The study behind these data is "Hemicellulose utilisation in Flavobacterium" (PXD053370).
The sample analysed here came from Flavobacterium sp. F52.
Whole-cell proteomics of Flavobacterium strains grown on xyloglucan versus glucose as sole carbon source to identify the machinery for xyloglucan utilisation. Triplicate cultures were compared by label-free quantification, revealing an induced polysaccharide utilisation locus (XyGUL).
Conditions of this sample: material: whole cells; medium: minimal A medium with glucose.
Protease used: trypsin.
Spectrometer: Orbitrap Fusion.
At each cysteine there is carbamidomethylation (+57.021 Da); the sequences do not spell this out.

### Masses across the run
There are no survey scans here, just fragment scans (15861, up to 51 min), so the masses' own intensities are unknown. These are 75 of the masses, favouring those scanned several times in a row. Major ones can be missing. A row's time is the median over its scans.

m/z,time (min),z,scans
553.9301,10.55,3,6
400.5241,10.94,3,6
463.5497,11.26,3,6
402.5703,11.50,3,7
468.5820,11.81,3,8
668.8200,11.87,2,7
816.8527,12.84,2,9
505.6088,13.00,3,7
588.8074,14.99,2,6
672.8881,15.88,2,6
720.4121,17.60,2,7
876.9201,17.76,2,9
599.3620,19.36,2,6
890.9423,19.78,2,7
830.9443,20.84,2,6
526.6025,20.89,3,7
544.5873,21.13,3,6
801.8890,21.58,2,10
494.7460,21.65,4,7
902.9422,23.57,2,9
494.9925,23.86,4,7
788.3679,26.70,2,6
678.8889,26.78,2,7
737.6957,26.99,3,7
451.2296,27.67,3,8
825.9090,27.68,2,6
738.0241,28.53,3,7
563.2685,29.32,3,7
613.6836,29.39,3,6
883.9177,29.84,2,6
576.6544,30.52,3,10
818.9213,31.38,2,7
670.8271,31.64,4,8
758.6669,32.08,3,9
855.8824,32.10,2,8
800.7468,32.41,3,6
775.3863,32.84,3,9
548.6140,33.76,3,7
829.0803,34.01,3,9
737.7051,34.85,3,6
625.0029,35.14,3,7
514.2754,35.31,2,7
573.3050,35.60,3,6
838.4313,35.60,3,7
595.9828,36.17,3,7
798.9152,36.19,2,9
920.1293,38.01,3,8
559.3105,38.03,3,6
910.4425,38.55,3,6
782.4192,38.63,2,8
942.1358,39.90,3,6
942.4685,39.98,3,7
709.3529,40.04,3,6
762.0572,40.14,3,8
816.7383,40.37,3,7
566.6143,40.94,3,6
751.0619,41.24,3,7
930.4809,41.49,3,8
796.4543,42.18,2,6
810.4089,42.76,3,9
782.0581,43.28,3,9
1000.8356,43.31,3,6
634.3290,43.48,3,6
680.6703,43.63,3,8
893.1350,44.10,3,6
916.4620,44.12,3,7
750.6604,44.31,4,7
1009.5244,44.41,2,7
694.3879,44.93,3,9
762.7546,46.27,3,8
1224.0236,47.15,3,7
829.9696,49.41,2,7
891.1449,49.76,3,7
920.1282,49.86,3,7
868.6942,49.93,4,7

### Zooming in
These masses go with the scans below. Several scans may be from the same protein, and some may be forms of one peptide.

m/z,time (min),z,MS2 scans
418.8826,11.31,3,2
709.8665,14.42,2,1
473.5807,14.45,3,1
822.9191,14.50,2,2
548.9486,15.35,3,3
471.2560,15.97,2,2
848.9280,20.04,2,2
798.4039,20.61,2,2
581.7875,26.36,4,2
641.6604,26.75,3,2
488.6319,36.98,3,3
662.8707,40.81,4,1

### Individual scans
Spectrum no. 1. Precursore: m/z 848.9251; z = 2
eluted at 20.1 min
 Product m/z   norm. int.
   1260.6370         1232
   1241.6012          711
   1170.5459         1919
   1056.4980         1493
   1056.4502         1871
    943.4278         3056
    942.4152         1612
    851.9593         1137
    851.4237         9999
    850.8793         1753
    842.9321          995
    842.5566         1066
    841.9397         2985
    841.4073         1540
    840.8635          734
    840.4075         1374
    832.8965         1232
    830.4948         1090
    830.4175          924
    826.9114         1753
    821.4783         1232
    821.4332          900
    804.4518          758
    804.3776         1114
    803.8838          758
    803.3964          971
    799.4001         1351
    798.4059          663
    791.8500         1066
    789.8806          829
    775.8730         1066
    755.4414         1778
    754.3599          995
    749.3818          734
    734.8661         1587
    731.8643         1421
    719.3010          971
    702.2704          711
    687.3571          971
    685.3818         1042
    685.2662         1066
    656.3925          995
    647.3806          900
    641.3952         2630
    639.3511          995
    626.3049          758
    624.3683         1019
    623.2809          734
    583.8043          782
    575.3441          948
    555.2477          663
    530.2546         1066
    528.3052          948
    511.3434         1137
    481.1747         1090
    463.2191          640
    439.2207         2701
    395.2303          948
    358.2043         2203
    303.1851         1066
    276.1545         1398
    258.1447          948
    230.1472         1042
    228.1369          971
Annotation: b(2) (230.1472), y(2)-H2O (258.1447), y(2) (276.1545), b(3) (358.2043), y(3) (439.2207), b(5) (528.3052), b(6)-NH3 (624.3683), b(6) (641.3952), b(7) (755.4414), b(13) 2+ (775.8730), y(13)-NH3 2+ (789.8806), y(13) 2+ (798.4059), parent-NH3 2+ (840.4075), y(7) (942.4152), y(8) (1056.4502), b(11)-NH3 (1241.6012)
Candidate: TKQVALNPQYDYEK, probability 99%
Protein: DUF541 domain-containing protein (SAMN02927916_0110, A0ABY0M824, Flavobacterium anhuiense)

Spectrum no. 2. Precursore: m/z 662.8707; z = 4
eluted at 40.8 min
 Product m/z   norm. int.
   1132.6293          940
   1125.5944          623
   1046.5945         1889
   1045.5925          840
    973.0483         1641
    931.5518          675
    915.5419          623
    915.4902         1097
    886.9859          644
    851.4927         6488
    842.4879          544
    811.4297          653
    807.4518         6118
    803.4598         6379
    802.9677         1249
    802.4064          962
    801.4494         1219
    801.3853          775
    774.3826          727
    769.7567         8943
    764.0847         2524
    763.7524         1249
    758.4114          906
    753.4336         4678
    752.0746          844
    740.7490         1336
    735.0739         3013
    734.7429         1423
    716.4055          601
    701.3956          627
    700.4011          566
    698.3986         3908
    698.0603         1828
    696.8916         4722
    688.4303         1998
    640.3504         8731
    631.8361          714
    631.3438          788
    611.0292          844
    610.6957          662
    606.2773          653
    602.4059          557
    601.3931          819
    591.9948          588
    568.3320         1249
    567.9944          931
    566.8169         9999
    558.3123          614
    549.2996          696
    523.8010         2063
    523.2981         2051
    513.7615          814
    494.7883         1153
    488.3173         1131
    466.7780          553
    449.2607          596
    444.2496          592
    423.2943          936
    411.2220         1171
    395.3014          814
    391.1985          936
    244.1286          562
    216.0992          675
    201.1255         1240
Annotation: internal-DK (244.1286), internal-FDK (391.1985), b(4)-H2O (411.2220), internal-PVLL (423.2943), y(4) (488.3173), y(9) 2+ (494.7883), b(9)-H2O 2+ (513.7615), y(10) 2+ (523.2981), y(10) 2+ isotope (523.8010), y(11) 2+ (566.8169), y(16) 3+ (567.9944), y(16) 3+ isotope (568.3320), y(17) 3+ (610.6957), y(17) 3+ isotope (611.0292), y(12)-H2O 2+ (631.3438), y(12)-NH3 2+ (631.8361), y(12) 2+ (640.3504), y(6) (688.4303), y(13) 2+ (696.8916), y(19) 3+ (698.0603), y(19) 3+ isotope (698.3986), y(20) 3+ (740.7490), y(14) 2+ (753.4336), y(21) 3+ (769.7567), y(15) 2+ (802.9677), y(7) (803.4598), y(22) 3+ (807.4518), y(16)-H2O 2+ (842.4879), y(16) 2+ (851.4927), y(17) 2+ (915.5419), y(8) (931.5518), y(18) 2+ (973.0483), y(10) (1045.5925), y(19) 2+ (1046.5945), b(10)-H2O (1125.5944), y(11) (1132.6293)
Candidate: EVISQFDKPVLLFSGGKDSITLVR, probability 99%
Protein: Sulfate adenylyltransferase subunit 2 (cysD, A0A1G5AV49, Flavobacterium anhuiense)

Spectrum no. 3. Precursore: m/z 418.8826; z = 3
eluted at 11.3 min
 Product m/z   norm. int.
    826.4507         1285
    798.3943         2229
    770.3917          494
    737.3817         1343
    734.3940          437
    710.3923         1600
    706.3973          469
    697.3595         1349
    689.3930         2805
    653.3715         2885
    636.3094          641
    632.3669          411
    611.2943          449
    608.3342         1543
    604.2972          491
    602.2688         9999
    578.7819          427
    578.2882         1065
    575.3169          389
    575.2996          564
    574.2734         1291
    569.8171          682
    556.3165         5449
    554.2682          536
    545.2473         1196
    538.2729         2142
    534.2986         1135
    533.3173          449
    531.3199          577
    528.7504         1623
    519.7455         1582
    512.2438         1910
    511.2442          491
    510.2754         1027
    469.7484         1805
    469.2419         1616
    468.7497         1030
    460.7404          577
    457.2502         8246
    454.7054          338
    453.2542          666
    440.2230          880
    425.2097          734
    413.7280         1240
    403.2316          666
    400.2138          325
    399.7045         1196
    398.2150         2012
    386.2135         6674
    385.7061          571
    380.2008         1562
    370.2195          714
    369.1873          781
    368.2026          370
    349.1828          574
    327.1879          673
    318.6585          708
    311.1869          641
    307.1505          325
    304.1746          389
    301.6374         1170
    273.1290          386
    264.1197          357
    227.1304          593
Annotation: y(3) (349.1828), y(7) 2+ (399.7045), y(4) (512.2438), y(9)-H2O 2+ (519.7455), y(9) 2+ (528.7504), y(10) 2+ (578.2882), y(6) (697.3595)
Candidate: VVEETGKYSSR, probability 90%
Protein: Sulfate adenylyltransferase subunit 2 (cysD, A0A1G5AV49, Flavobacterium anhuiense)

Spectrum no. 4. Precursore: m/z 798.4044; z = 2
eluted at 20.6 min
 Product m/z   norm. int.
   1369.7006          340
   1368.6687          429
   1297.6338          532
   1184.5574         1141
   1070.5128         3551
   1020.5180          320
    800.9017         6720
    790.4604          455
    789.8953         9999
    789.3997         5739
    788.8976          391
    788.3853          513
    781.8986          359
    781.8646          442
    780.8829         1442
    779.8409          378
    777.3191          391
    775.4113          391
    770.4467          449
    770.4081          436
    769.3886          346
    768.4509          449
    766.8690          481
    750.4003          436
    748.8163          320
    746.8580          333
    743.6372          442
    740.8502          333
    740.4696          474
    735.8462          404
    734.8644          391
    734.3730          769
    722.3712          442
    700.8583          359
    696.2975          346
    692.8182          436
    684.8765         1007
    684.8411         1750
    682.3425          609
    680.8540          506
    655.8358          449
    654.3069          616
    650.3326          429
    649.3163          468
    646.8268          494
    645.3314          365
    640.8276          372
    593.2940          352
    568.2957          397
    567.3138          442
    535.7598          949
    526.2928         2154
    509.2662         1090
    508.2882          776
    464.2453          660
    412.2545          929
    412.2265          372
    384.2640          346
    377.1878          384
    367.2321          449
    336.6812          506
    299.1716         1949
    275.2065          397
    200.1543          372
Annotation: y(2) (275.2065), b(3) (299.1716), b(4) (412.2545), b(5)-H2O (508.2882), b(5)-NH3 (509.2662), b(5) (526.2928), y(8) 2+ (535.7598), y(4) (567.3138), y(10) 2+ (649.3163), y(5) (682.3425), y(11) 2+ (684.8411), y(12) 2+ (734.3730), parent-H2O 2+ (789.3997), parent-NH3 2+ (789.8953), y(8) (1070.5128), y(9) (1184.5574), y(10) (1297.6338), y(11) (1368.6687)
Candidate: QVALNPQYDYEKK, probability 99%
Protein: DUF541 domain-containing protein (SAMN02927916_0110, A0ABY0M824, Flavobacterium anhuiense)

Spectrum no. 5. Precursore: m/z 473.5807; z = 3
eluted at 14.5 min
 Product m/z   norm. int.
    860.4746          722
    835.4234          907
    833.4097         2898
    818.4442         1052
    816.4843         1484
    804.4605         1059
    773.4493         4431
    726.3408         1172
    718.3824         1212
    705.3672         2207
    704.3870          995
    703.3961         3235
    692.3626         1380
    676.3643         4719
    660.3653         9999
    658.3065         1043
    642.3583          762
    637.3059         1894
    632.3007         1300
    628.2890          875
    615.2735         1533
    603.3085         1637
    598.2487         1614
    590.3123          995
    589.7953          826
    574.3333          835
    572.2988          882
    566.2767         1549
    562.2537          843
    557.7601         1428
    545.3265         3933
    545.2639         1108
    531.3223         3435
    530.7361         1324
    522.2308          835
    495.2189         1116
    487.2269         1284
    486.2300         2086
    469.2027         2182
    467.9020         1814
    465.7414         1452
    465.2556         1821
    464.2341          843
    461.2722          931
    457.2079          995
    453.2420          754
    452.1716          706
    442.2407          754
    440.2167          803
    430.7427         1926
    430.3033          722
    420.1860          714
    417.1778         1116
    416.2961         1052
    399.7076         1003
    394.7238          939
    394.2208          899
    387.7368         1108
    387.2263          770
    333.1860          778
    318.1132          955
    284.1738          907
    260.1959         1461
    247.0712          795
Annotation: y(2) (260.1959), y(7)-NH3 2+ (394.2208), internal-MDAV (417.1778), y(4) (430.3033), parent-NH3 3+ (467.9020), b(4)-NH3 (469.2027), b(4) (486.2300), b(8) 2+ (495.2189), b(9)-NH3 2+ (522.2308), b(9) 2+ (530.7361), y(5) (545.3265), b(5)-NH3 (598.2487), b(5) (615.2735), y(11)-NH3 2+ (637.3059), y(6) (676.3643), b(6)-NH3 (726.3408), y(7) (804.4605)
Candidate: KQNDEKMDAVLK, probability 99%
Protein: DUF541 domain-containing protein (SAMN02927916_0110, A0ABY0M824, Flavobacterium anhuiense)

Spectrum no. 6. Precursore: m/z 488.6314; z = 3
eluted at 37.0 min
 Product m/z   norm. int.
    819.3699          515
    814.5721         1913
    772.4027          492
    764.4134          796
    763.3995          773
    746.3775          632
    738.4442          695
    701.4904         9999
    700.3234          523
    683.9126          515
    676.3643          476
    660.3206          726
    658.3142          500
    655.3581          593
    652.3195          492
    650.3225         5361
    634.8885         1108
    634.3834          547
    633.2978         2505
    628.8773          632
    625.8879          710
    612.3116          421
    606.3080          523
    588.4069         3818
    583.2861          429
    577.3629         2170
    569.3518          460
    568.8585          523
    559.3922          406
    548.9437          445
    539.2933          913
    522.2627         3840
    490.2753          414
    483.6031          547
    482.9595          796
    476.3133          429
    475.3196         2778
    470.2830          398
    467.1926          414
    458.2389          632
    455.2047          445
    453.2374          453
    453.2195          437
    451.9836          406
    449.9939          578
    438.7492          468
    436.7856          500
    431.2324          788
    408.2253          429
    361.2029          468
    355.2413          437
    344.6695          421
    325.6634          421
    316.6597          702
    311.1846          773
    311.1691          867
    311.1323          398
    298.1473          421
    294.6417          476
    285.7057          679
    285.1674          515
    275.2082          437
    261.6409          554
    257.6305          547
Annotation: y(2) (275.2082), y(5)-H2O 2+ (285.7057), b(3) (311.1691), b(4) (408.2253), y(4) (475.3196), parent-NH3 3+ (482.9595), b(5) (522.2627), y(10)-NH3 2+ (568.8585), y(10) 2+ (577.3629), y(5) (588.4069), b(6)-NH3 (633.2978), y(11) 2+ (634.3834), b(6) (650.3225), y(12) 2+ (683.9126), y(6) (701.4904), b(7)-NH3 (746.3775), b(7) (763.3995), y(7) (814.5721)
Candidate: PVNPNQILLSLKK, probability 90%
Protein: Transcriptional regulatory protein SrrA (srrA_1, A0AAC9GJR4, Flavobacterium anhuiense)

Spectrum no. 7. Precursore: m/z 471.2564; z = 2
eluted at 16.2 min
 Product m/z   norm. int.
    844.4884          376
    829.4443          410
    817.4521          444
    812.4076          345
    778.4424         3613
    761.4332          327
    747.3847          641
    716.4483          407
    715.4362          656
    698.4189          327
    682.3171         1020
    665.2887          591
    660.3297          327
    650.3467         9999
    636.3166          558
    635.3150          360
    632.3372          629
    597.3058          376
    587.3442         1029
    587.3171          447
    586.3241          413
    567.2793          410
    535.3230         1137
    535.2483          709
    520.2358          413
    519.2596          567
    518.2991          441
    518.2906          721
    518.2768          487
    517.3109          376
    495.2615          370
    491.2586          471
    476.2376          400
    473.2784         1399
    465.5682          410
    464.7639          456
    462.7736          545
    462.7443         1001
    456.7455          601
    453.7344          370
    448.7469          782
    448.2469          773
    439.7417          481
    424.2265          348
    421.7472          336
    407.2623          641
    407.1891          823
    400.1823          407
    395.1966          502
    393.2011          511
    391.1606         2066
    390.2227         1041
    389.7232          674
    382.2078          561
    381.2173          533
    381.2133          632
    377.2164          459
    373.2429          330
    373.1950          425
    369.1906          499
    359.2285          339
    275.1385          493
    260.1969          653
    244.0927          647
Annotation: internal-DQ (244.0927), y(2) (260.1969), b(2)-NH3 (275.1385), y(6)-NH3 2+ (381.2133), y(6) 2+ (389.7232), internal-DQF (391.1606), b(3) (407.1891), y(3) (407.2623), parent-NH3 2+ (462.7443), y(4)-H2O (517.3109), y(4)-NH3 (518.2991), b(4) (535.2483), y(4) (535.3230), y(5)-H2O (632.3372), y(5) (650.3467), b(5)-NH3 (665.2887), b(5) (682.3171), y(6) (778.4424)
Candidate: YKDQFLK, probability 99%

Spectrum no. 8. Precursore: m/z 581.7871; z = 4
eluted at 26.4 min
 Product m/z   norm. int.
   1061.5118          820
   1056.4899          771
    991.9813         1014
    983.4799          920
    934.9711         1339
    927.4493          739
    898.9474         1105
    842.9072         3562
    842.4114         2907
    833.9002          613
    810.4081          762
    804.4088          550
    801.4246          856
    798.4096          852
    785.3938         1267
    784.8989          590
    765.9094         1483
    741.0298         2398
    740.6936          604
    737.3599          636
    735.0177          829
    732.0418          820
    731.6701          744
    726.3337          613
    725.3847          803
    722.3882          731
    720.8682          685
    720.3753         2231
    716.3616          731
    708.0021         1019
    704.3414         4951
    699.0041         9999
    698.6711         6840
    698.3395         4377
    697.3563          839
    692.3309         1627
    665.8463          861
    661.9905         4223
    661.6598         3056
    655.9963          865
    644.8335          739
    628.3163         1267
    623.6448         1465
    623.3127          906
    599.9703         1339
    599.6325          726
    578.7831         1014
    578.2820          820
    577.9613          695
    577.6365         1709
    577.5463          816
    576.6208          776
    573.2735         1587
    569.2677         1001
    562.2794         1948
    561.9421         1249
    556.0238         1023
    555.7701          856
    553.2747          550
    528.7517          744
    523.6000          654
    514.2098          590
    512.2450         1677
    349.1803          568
Against scan 3, the neutral mass is about 1069.49 Da heavier. Shared peaks include scan 3's y(3), y(4), y(6), y(9) 2+ and y(10) 2+.
Annotation: y(3) (349.1803), y(4) (512.2450), y(14) 3+ (523.6000), y(9) 2+ (528.7517), y(20) 4+ (553.2747), y(15) 3+ (561.9421), y(15) 3+ isotope (562.2794), y(10) 2+ (578.2820), y(10) 2+ isotope (578.7831), y(16) 3+ (599.6325), y(16) 3+ isotope (599.9703), y(17) 3+ (623.3127), y(17) 3+ isotope (623.6448), y(18) 3+ (661.6598), y(18) 3+ isotope (661.9905), y(6) (697.3563), y(19) 3+ (704.3414), y(13) 2+ (720.3753), y(20) 3+ (737.3599), y(14) 2+ (784.8989), y(7) (798.4096), b(16)-H2O 2+ (833.9002), y(15) 2+ (842.4114), b(16) 2+ (842.9072), y(16) 2+ (898.9474), y(8) (927.4493), y(18)-NH3 2+ (983.4799), y(18) 2+ (991.9813), y(9) (1056.4899)
Candidate: NVQDAIDEGKVVEETGKYSSR, probability 99%
Protein: Sulfate adenylyltransferase subunit 2 (cysD, A0A1G5AV49, Flavobacterium anhuiense)

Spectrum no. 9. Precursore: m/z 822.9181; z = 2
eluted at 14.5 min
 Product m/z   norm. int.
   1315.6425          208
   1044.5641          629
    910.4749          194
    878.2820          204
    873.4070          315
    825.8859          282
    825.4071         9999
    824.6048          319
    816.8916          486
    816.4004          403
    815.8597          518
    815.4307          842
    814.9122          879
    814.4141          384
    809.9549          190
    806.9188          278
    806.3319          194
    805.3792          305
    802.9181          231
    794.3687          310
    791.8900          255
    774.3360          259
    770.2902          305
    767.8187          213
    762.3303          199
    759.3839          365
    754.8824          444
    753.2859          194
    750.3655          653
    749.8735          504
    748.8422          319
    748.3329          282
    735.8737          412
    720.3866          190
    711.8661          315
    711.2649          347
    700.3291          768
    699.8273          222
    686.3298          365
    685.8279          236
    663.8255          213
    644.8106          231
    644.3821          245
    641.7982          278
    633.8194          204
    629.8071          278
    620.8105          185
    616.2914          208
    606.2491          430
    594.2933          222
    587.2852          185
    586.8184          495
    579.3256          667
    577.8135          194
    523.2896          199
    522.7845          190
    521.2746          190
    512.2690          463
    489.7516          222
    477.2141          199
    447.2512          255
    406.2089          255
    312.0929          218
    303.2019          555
Annotation: y(3) (303.2019), b(9) 2+ (512.2690), y(5) (521.2746), b(13) 2+ (700.3291), b(14) 2+ (749.8735), parent-NH3 2+ (814.4141)
Candidate: HIIRGEDTTTSMGVK, probability 90%
Protein: Beta-ketoacyl-[acyl-carrier-protein] synthase III (fabH_3, A0AAC9GIB4, Flavobacterium anhuiense)

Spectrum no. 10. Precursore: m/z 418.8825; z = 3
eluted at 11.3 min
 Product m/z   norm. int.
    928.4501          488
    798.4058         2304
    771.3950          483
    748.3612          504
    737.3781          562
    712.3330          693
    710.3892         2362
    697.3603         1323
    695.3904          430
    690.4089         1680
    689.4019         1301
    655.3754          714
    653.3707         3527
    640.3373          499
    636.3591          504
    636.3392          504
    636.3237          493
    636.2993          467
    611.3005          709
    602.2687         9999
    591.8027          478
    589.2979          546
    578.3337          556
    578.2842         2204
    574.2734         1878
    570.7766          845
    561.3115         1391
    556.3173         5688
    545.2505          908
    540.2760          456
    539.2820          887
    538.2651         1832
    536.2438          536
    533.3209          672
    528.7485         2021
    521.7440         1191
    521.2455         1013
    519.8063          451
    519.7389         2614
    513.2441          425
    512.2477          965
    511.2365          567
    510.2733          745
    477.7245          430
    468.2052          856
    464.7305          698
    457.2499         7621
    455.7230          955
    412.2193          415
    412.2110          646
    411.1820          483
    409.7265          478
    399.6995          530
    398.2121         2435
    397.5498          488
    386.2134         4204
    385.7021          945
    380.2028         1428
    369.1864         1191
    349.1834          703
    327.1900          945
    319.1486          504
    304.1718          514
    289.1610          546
The same precursor as scan 3 and at about the same time. Recurring here: scan 3's y(3), y(4), y(6), y(9) 2+ and y(10) 2+.
Annotation: y(3) (349.1834), y(8)-NH3 2+ (455.7230), y(4) (512.2477), y(9)-H2O 2+ (519.7389), y(9) 2+ (528.7485), y(10) 2+ (578.2842), y(5) (640.3373), y(6) (697.3603), y(7) (798.4058)
Candidate: VVEETGKYSSR, probability 99%
Protein: Sulfate adenylyltransferase subunit 2 (cysD, A0A1G5AV49, Flavobacterium anhuiense)

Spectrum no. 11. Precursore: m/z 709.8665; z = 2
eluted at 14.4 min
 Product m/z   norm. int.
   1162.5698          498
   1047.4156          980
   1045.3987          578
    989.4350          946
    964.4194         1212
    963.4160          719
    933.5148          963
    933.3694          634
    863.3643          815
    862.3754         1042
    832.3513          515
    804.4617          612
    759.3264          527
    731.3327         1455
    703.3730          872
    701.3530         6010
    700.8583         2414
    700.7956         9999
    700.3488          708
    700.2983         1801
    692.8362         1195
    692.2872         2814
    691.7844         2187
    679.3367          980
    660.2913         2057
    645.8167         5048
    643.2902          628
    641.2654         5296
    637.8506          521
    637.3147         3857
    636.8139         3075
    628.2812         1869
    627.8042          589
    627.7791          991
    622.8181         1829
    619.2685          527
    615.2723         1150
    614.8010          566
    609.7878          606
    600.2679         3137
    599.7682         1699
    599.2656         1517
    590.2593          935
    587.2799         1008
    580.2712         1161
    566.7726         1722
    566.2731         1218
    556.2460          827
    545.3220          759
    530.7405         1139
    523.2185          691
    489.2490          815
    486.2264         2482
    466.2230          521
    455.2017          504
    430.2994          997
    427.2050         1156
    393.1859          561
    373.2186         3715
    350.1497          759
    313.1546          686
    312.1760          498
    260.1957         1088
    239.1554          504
Same neutral mass as scan 5, at another charge and at about the same time. Shared peaks include scan 5's b(4), b(5), b(9) 2+, y(2), y(4), y(5) and y(7).
Annotation: y(2) (260.1957), y(4) (430.2994), b(4) (486.2264), b(9) 2+ (530.7405), y(5) (545.3220), b(10) 2+ (580.2712), a(5) (587.2799), b(5) (615.2723), b(11)-H2O 2+ (627.8042), b(11) 2+ (636.8139), y(11)-NH3 2+ (637.3147), y(11) 2+ (645.8167), parent-H2O 2+ (700.8583), parent-NH3 2+ (701.3530), y(7) (804.4617), y(8) (933.5148), b(8) (989.4350), y(10) (1162.5698)
Candidate: KQNDEKMDAVLK, probability 99%
Protein: DUF541 domain-containing protein (SAMN02927916_0110, A0ABY0M824, Flavobacterium anhuiense)

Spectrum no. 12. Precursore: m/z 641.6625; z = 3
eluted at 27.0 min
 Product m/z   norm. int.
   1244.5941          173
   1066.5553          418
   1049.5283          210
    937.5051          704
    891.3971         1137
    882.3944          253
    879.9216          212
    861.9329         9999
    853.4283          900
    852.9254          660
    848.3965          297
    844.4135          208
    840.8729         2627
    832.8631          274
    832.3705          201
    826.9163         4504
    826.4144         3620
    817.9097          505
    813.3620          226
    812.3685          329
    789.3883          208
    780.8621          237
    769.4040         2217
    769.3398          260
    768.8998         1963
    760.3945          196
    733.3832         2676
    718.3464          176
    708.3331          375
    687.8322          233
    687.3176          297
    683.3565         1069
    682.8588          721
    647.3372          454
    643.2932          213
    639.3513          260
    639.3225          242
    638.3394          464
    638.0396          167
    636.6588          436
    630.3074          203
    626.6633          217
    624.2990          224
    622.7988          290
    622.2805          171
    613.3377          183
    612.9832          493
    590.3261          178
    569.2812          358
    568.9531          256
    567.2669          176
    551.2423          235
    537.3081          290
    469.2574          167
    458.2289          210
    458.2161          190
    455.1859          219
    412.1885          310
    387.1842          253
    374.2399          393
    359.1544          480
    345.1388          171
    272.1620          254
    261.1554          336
Annotation: y(2) (261.1554), b(3) (272.1620), internal-ADAT (359.1544), y(3) (374.2399), b(4) (387.1842), b(5) (458.2289), y(8) 2+ (469.2574), y(4) (537.3081), y(10) 2+ (590.3261), b(7) (630.3074), y(5) (638.3394), y(11) 2+ (647.3372), y(12) 2+ (682.8588), y(12) 2+ isotope (683.3565), y(13) 2+ (733.3832), y(14)-NH3 2+ (760.3945), y(14) 2+ (768.8998), y(14) 2+ isotope (769.4040), y(15)-NH3 2+ (817.9097), y(15) 2+ (826.4144), y(15) 2+ isotope (826.9163), y(16)-H2O 2+ (852.9254), y(16)-NH3 2+ (853.4283), y(16) 2+ (861.9329), b(17)-H2O 2+ (879.9216), y(8) (937.5051), y(9)-NH3 (1049.5283), y(9) (1066.5553)
Candidate: SLADATANLEGNKTYLNK, probability 99%

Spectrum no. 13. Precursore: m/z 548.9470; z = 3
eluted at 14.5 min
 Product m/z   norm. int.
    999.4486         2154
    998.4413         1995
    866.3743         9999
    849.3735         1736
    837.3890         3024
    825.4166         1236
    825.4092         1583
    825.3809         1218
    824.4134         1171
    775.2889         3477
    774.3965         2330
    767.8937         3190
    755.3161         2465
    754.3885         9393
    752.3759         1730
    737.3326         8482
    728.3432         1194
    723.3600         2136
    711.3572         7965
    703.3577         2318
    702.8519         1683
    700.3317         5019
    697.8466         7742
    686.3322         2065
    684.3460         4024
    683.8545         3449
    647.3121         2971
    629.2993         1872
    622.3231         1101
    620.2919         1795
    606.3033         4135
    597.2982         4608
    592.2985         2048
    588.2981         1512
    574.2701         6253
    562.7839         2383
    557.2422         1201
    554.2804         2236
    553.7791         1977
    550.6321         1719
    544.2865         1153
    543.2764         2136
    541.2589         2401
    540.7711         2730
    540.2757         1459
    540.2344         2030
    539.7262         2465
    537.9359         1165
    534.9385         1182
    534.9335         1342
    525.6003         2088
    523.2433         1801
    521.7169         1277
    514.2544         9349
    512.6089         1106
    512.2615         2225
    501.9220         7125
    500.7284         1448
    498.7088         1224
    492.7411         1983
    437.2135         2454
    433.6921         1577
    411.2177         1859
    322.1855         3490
Annotation: b(7) 2+ (411.2177), b(9) 2+ (512.2615), parent-NH3 3+ (543.2764), b(10)-H2O 2+ (553.7791), b(10)-H2O 2+ isotope (554.2804), b(10) 2+ (562.7839), b(11)-H2O 2+ (597.2982), b(11) 2+ (606.3033), y(6) (622.3231), y(13) 2+ (697.8466), b(13) 2+ (700.3317), y(7) (723.3600), y(14) 2+ (754.3885), y(8) (824.4134), y(8) isotope (825.4166)
Candidate: HIIRGEDTTTSMGVK, probability 99%
Protein: Beta-ketoacyl-[acyl-carrier-protein] synthase III (fabH_3, A0AAC9GIB4, Flavobacterium anhuiense)
Apparently also in the isolation window: TEEYHDFR, 2+, precursor 548.74. Ions: y(2) (322.1855), y(3) (437.2135), y(4) (574.2701), y(5) (737.3326), b(6) (775.2889), y(6) (866.3743)

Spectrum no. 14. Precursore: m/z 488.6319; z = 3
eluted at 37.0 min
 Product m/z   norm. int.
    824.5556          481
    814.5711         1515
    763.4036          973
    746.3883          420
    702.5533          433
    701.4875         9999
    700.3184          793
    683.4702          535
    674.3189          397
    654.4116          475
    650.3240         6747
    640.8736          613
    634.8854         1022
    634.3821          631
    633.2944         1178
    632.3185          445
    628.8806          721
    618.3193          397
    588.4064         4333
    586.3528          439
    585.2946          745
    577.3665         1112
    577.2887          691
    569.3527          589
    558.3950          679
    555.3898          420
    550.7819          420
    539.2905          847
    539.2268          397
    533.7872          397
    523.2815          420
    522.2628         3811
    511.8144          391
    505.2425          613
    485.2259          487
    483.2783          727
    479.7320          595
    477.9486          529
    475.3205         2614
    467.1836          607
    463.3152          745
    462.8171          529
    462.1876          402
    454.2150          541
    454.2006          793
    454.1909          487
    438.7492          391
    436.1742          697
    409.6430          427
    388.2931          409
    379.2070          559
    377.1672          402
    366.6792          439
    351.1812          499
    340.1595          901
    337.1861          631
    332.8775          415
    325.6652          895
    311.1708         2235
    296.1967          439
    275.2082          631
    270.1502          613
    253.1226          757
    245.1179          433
Same precursor as scan 6 and at about the same time. Shared peaks include scan 6's b(7), y(2), y(4), y(5), y(6), y(7), y(10) 2+ and y(11) 2+.
Annotation: y(2) (275.2082), b(3) (311.1708), internal-PNQ (340.1595), y(3) (388.2931), internal-NPNQ (454.2006), y(8)-H2O 2+ (462.8171), y(4) (475.3205), b(5)-NH3 (505.2425), b(5) (522.2628), y(10) 2+ (577.3665), y(5) (588.4064), b(6)-H2O (632.3185), b(6)-NH3 (633.2944), y(11) 2+ (634.3821), b(6) (650.3240), y(6)-H2O (683.4702), y(6) (701.4875), b(7)-NH3 (746.3883), b(7) (763.4036), y(7) (814.5711)
Candidate: PVNPNQILLSLKK, probability 90%
Protein: Transcriptional regulatory protein SrrA (srrA_1, A0AAC9GJR4, Flavobacterium anhuiense)

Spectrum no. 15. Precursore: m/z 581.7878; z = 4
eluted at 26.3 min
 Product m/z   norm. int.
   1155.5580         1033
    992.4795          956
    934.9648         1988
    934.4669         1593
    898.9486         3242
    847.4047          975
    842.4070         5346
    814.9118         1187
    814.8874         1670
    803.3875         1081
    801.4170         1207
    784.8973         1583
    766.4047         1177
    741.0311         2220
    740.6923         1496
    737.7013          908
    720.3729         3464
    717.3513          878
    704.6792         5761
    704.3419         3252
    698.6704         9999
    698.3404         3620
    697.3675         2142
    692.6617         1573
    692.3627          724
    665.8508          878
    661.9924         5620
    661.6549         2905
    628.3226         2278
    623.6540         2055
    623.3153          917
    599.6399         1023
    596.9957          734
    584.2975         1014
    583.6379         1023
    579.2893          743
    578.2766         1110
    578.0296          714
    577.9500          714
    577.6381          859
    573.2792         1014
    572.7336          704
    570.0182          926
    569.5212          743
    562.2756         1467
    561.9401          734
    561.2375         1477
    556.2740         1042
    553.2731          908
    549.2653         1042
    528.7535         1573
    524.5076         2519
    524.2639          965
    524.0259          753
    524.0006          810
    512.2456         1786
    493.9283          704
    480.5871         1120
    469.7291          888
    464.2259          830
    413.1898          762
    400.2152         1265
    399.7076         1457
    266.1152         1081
Same precursor as scan 8 and at about the same time. Shared peaks include that scan's y(15) 2+, y(15) 3+, y(16) 2+, y(16) 3+, y(17) 3+, y(18) 3+, y(19) 3+ and y(20) 4+.
Annotation: y(7) 2+ (399.7076), y(8) 2+ (464.2259), y(13) 3+ (480.5871), y(4) (512.2456), y(9) 2+ (528.7535), y(20) 4+ (553.2731), y(15) 3+ (561.9401), y(15) 3+ isotope (562.2756), y(10) 2+ (578.2766), y(16) 3+ (599.6399), y(17) 3+ (623.3153), y(18) 3+ (661.6549), y(18) 3+ isotope (661.9924), y(6) (697.3675), y(19) 3+ (704.3419), y(19) 3+ isotope (704.6792), b(20) 3+ (717.3513), y(13) 2+ (720.3729), y(14) 2+ (784.8973), y(15) 2+ (842.4070), y(16) 2+ (898.9486), y(17) 2+ (934.4669), y(17) 2+ isotope (934.9648), y(10) (1155.5580)
Candidate: NVQDAIDEGKVVEETGKYSSR, probability 99%
Protein: Sulfate adenylyltransferase subunit 2 (cysD, A0A1G5AV49, Flavobacterium anhuiense)

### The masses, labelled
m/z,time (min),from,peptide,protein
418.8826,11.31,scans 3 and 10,VVEETGKYSSR,cysD
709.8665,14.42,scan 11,KQNDEKMDAVLK,DUF541 domain-containing protein (A0ABY0M824)
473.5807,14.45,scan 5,KQNDEKMDAVLK,DUF541 domain-containing protein (A0ABY0M824)
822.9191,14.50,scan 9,HIIRGEDTTTSMGVK,Beta-ketoacyl-[acyl-carrier-protein] synthase III (A0AAC9GIB4)
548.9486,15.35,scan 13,HIIRGEDTTTSMGVK,Beta-ketoacyl-[acyl-carrier-protein] synthase III (A0AAC9GIB4)
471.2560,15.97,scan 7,YKDQFLK,-
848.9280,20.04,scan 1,TKQVALNPQYDYEK,DUF541 domain-containing protein (A0ABY0M824)
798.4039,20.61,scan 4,QVALNPQYDYEKK,DUF541 domain-containing protein (A0ABY0M824)
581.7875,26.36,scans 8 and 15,NVQDAIDEGKVVEETGKYSSR,cysD
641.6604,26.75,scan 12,SLADATANLEGNKTYLNK,-
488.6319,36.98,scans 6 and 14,PVNPNQILLSLKK,Transcriptional regulatory protein SrrA (A0AAC9GJR4)
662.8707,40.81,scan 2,EVISQFDKPVLLFSGGKDSITLVR,cysD

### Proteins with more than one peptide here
- Scans 1, 4, 5 and 11: 3 peptides of DUF541 domain-containing protein (SAMN02927916_0110, A0ABY0M824, Flavobacterium anhuiense). These scans cover residues 60-71 and 85-99 of its 230 residues.
- Scans 2, 3, 8, 10 and 15: 3 peptides of Sulfate adenylyltransferase subunit 2 (cysD, A0A1G5AV49, Flavobacterium anhuiense). These scans cover residues 20-43 and 89-109 of its 299 residues.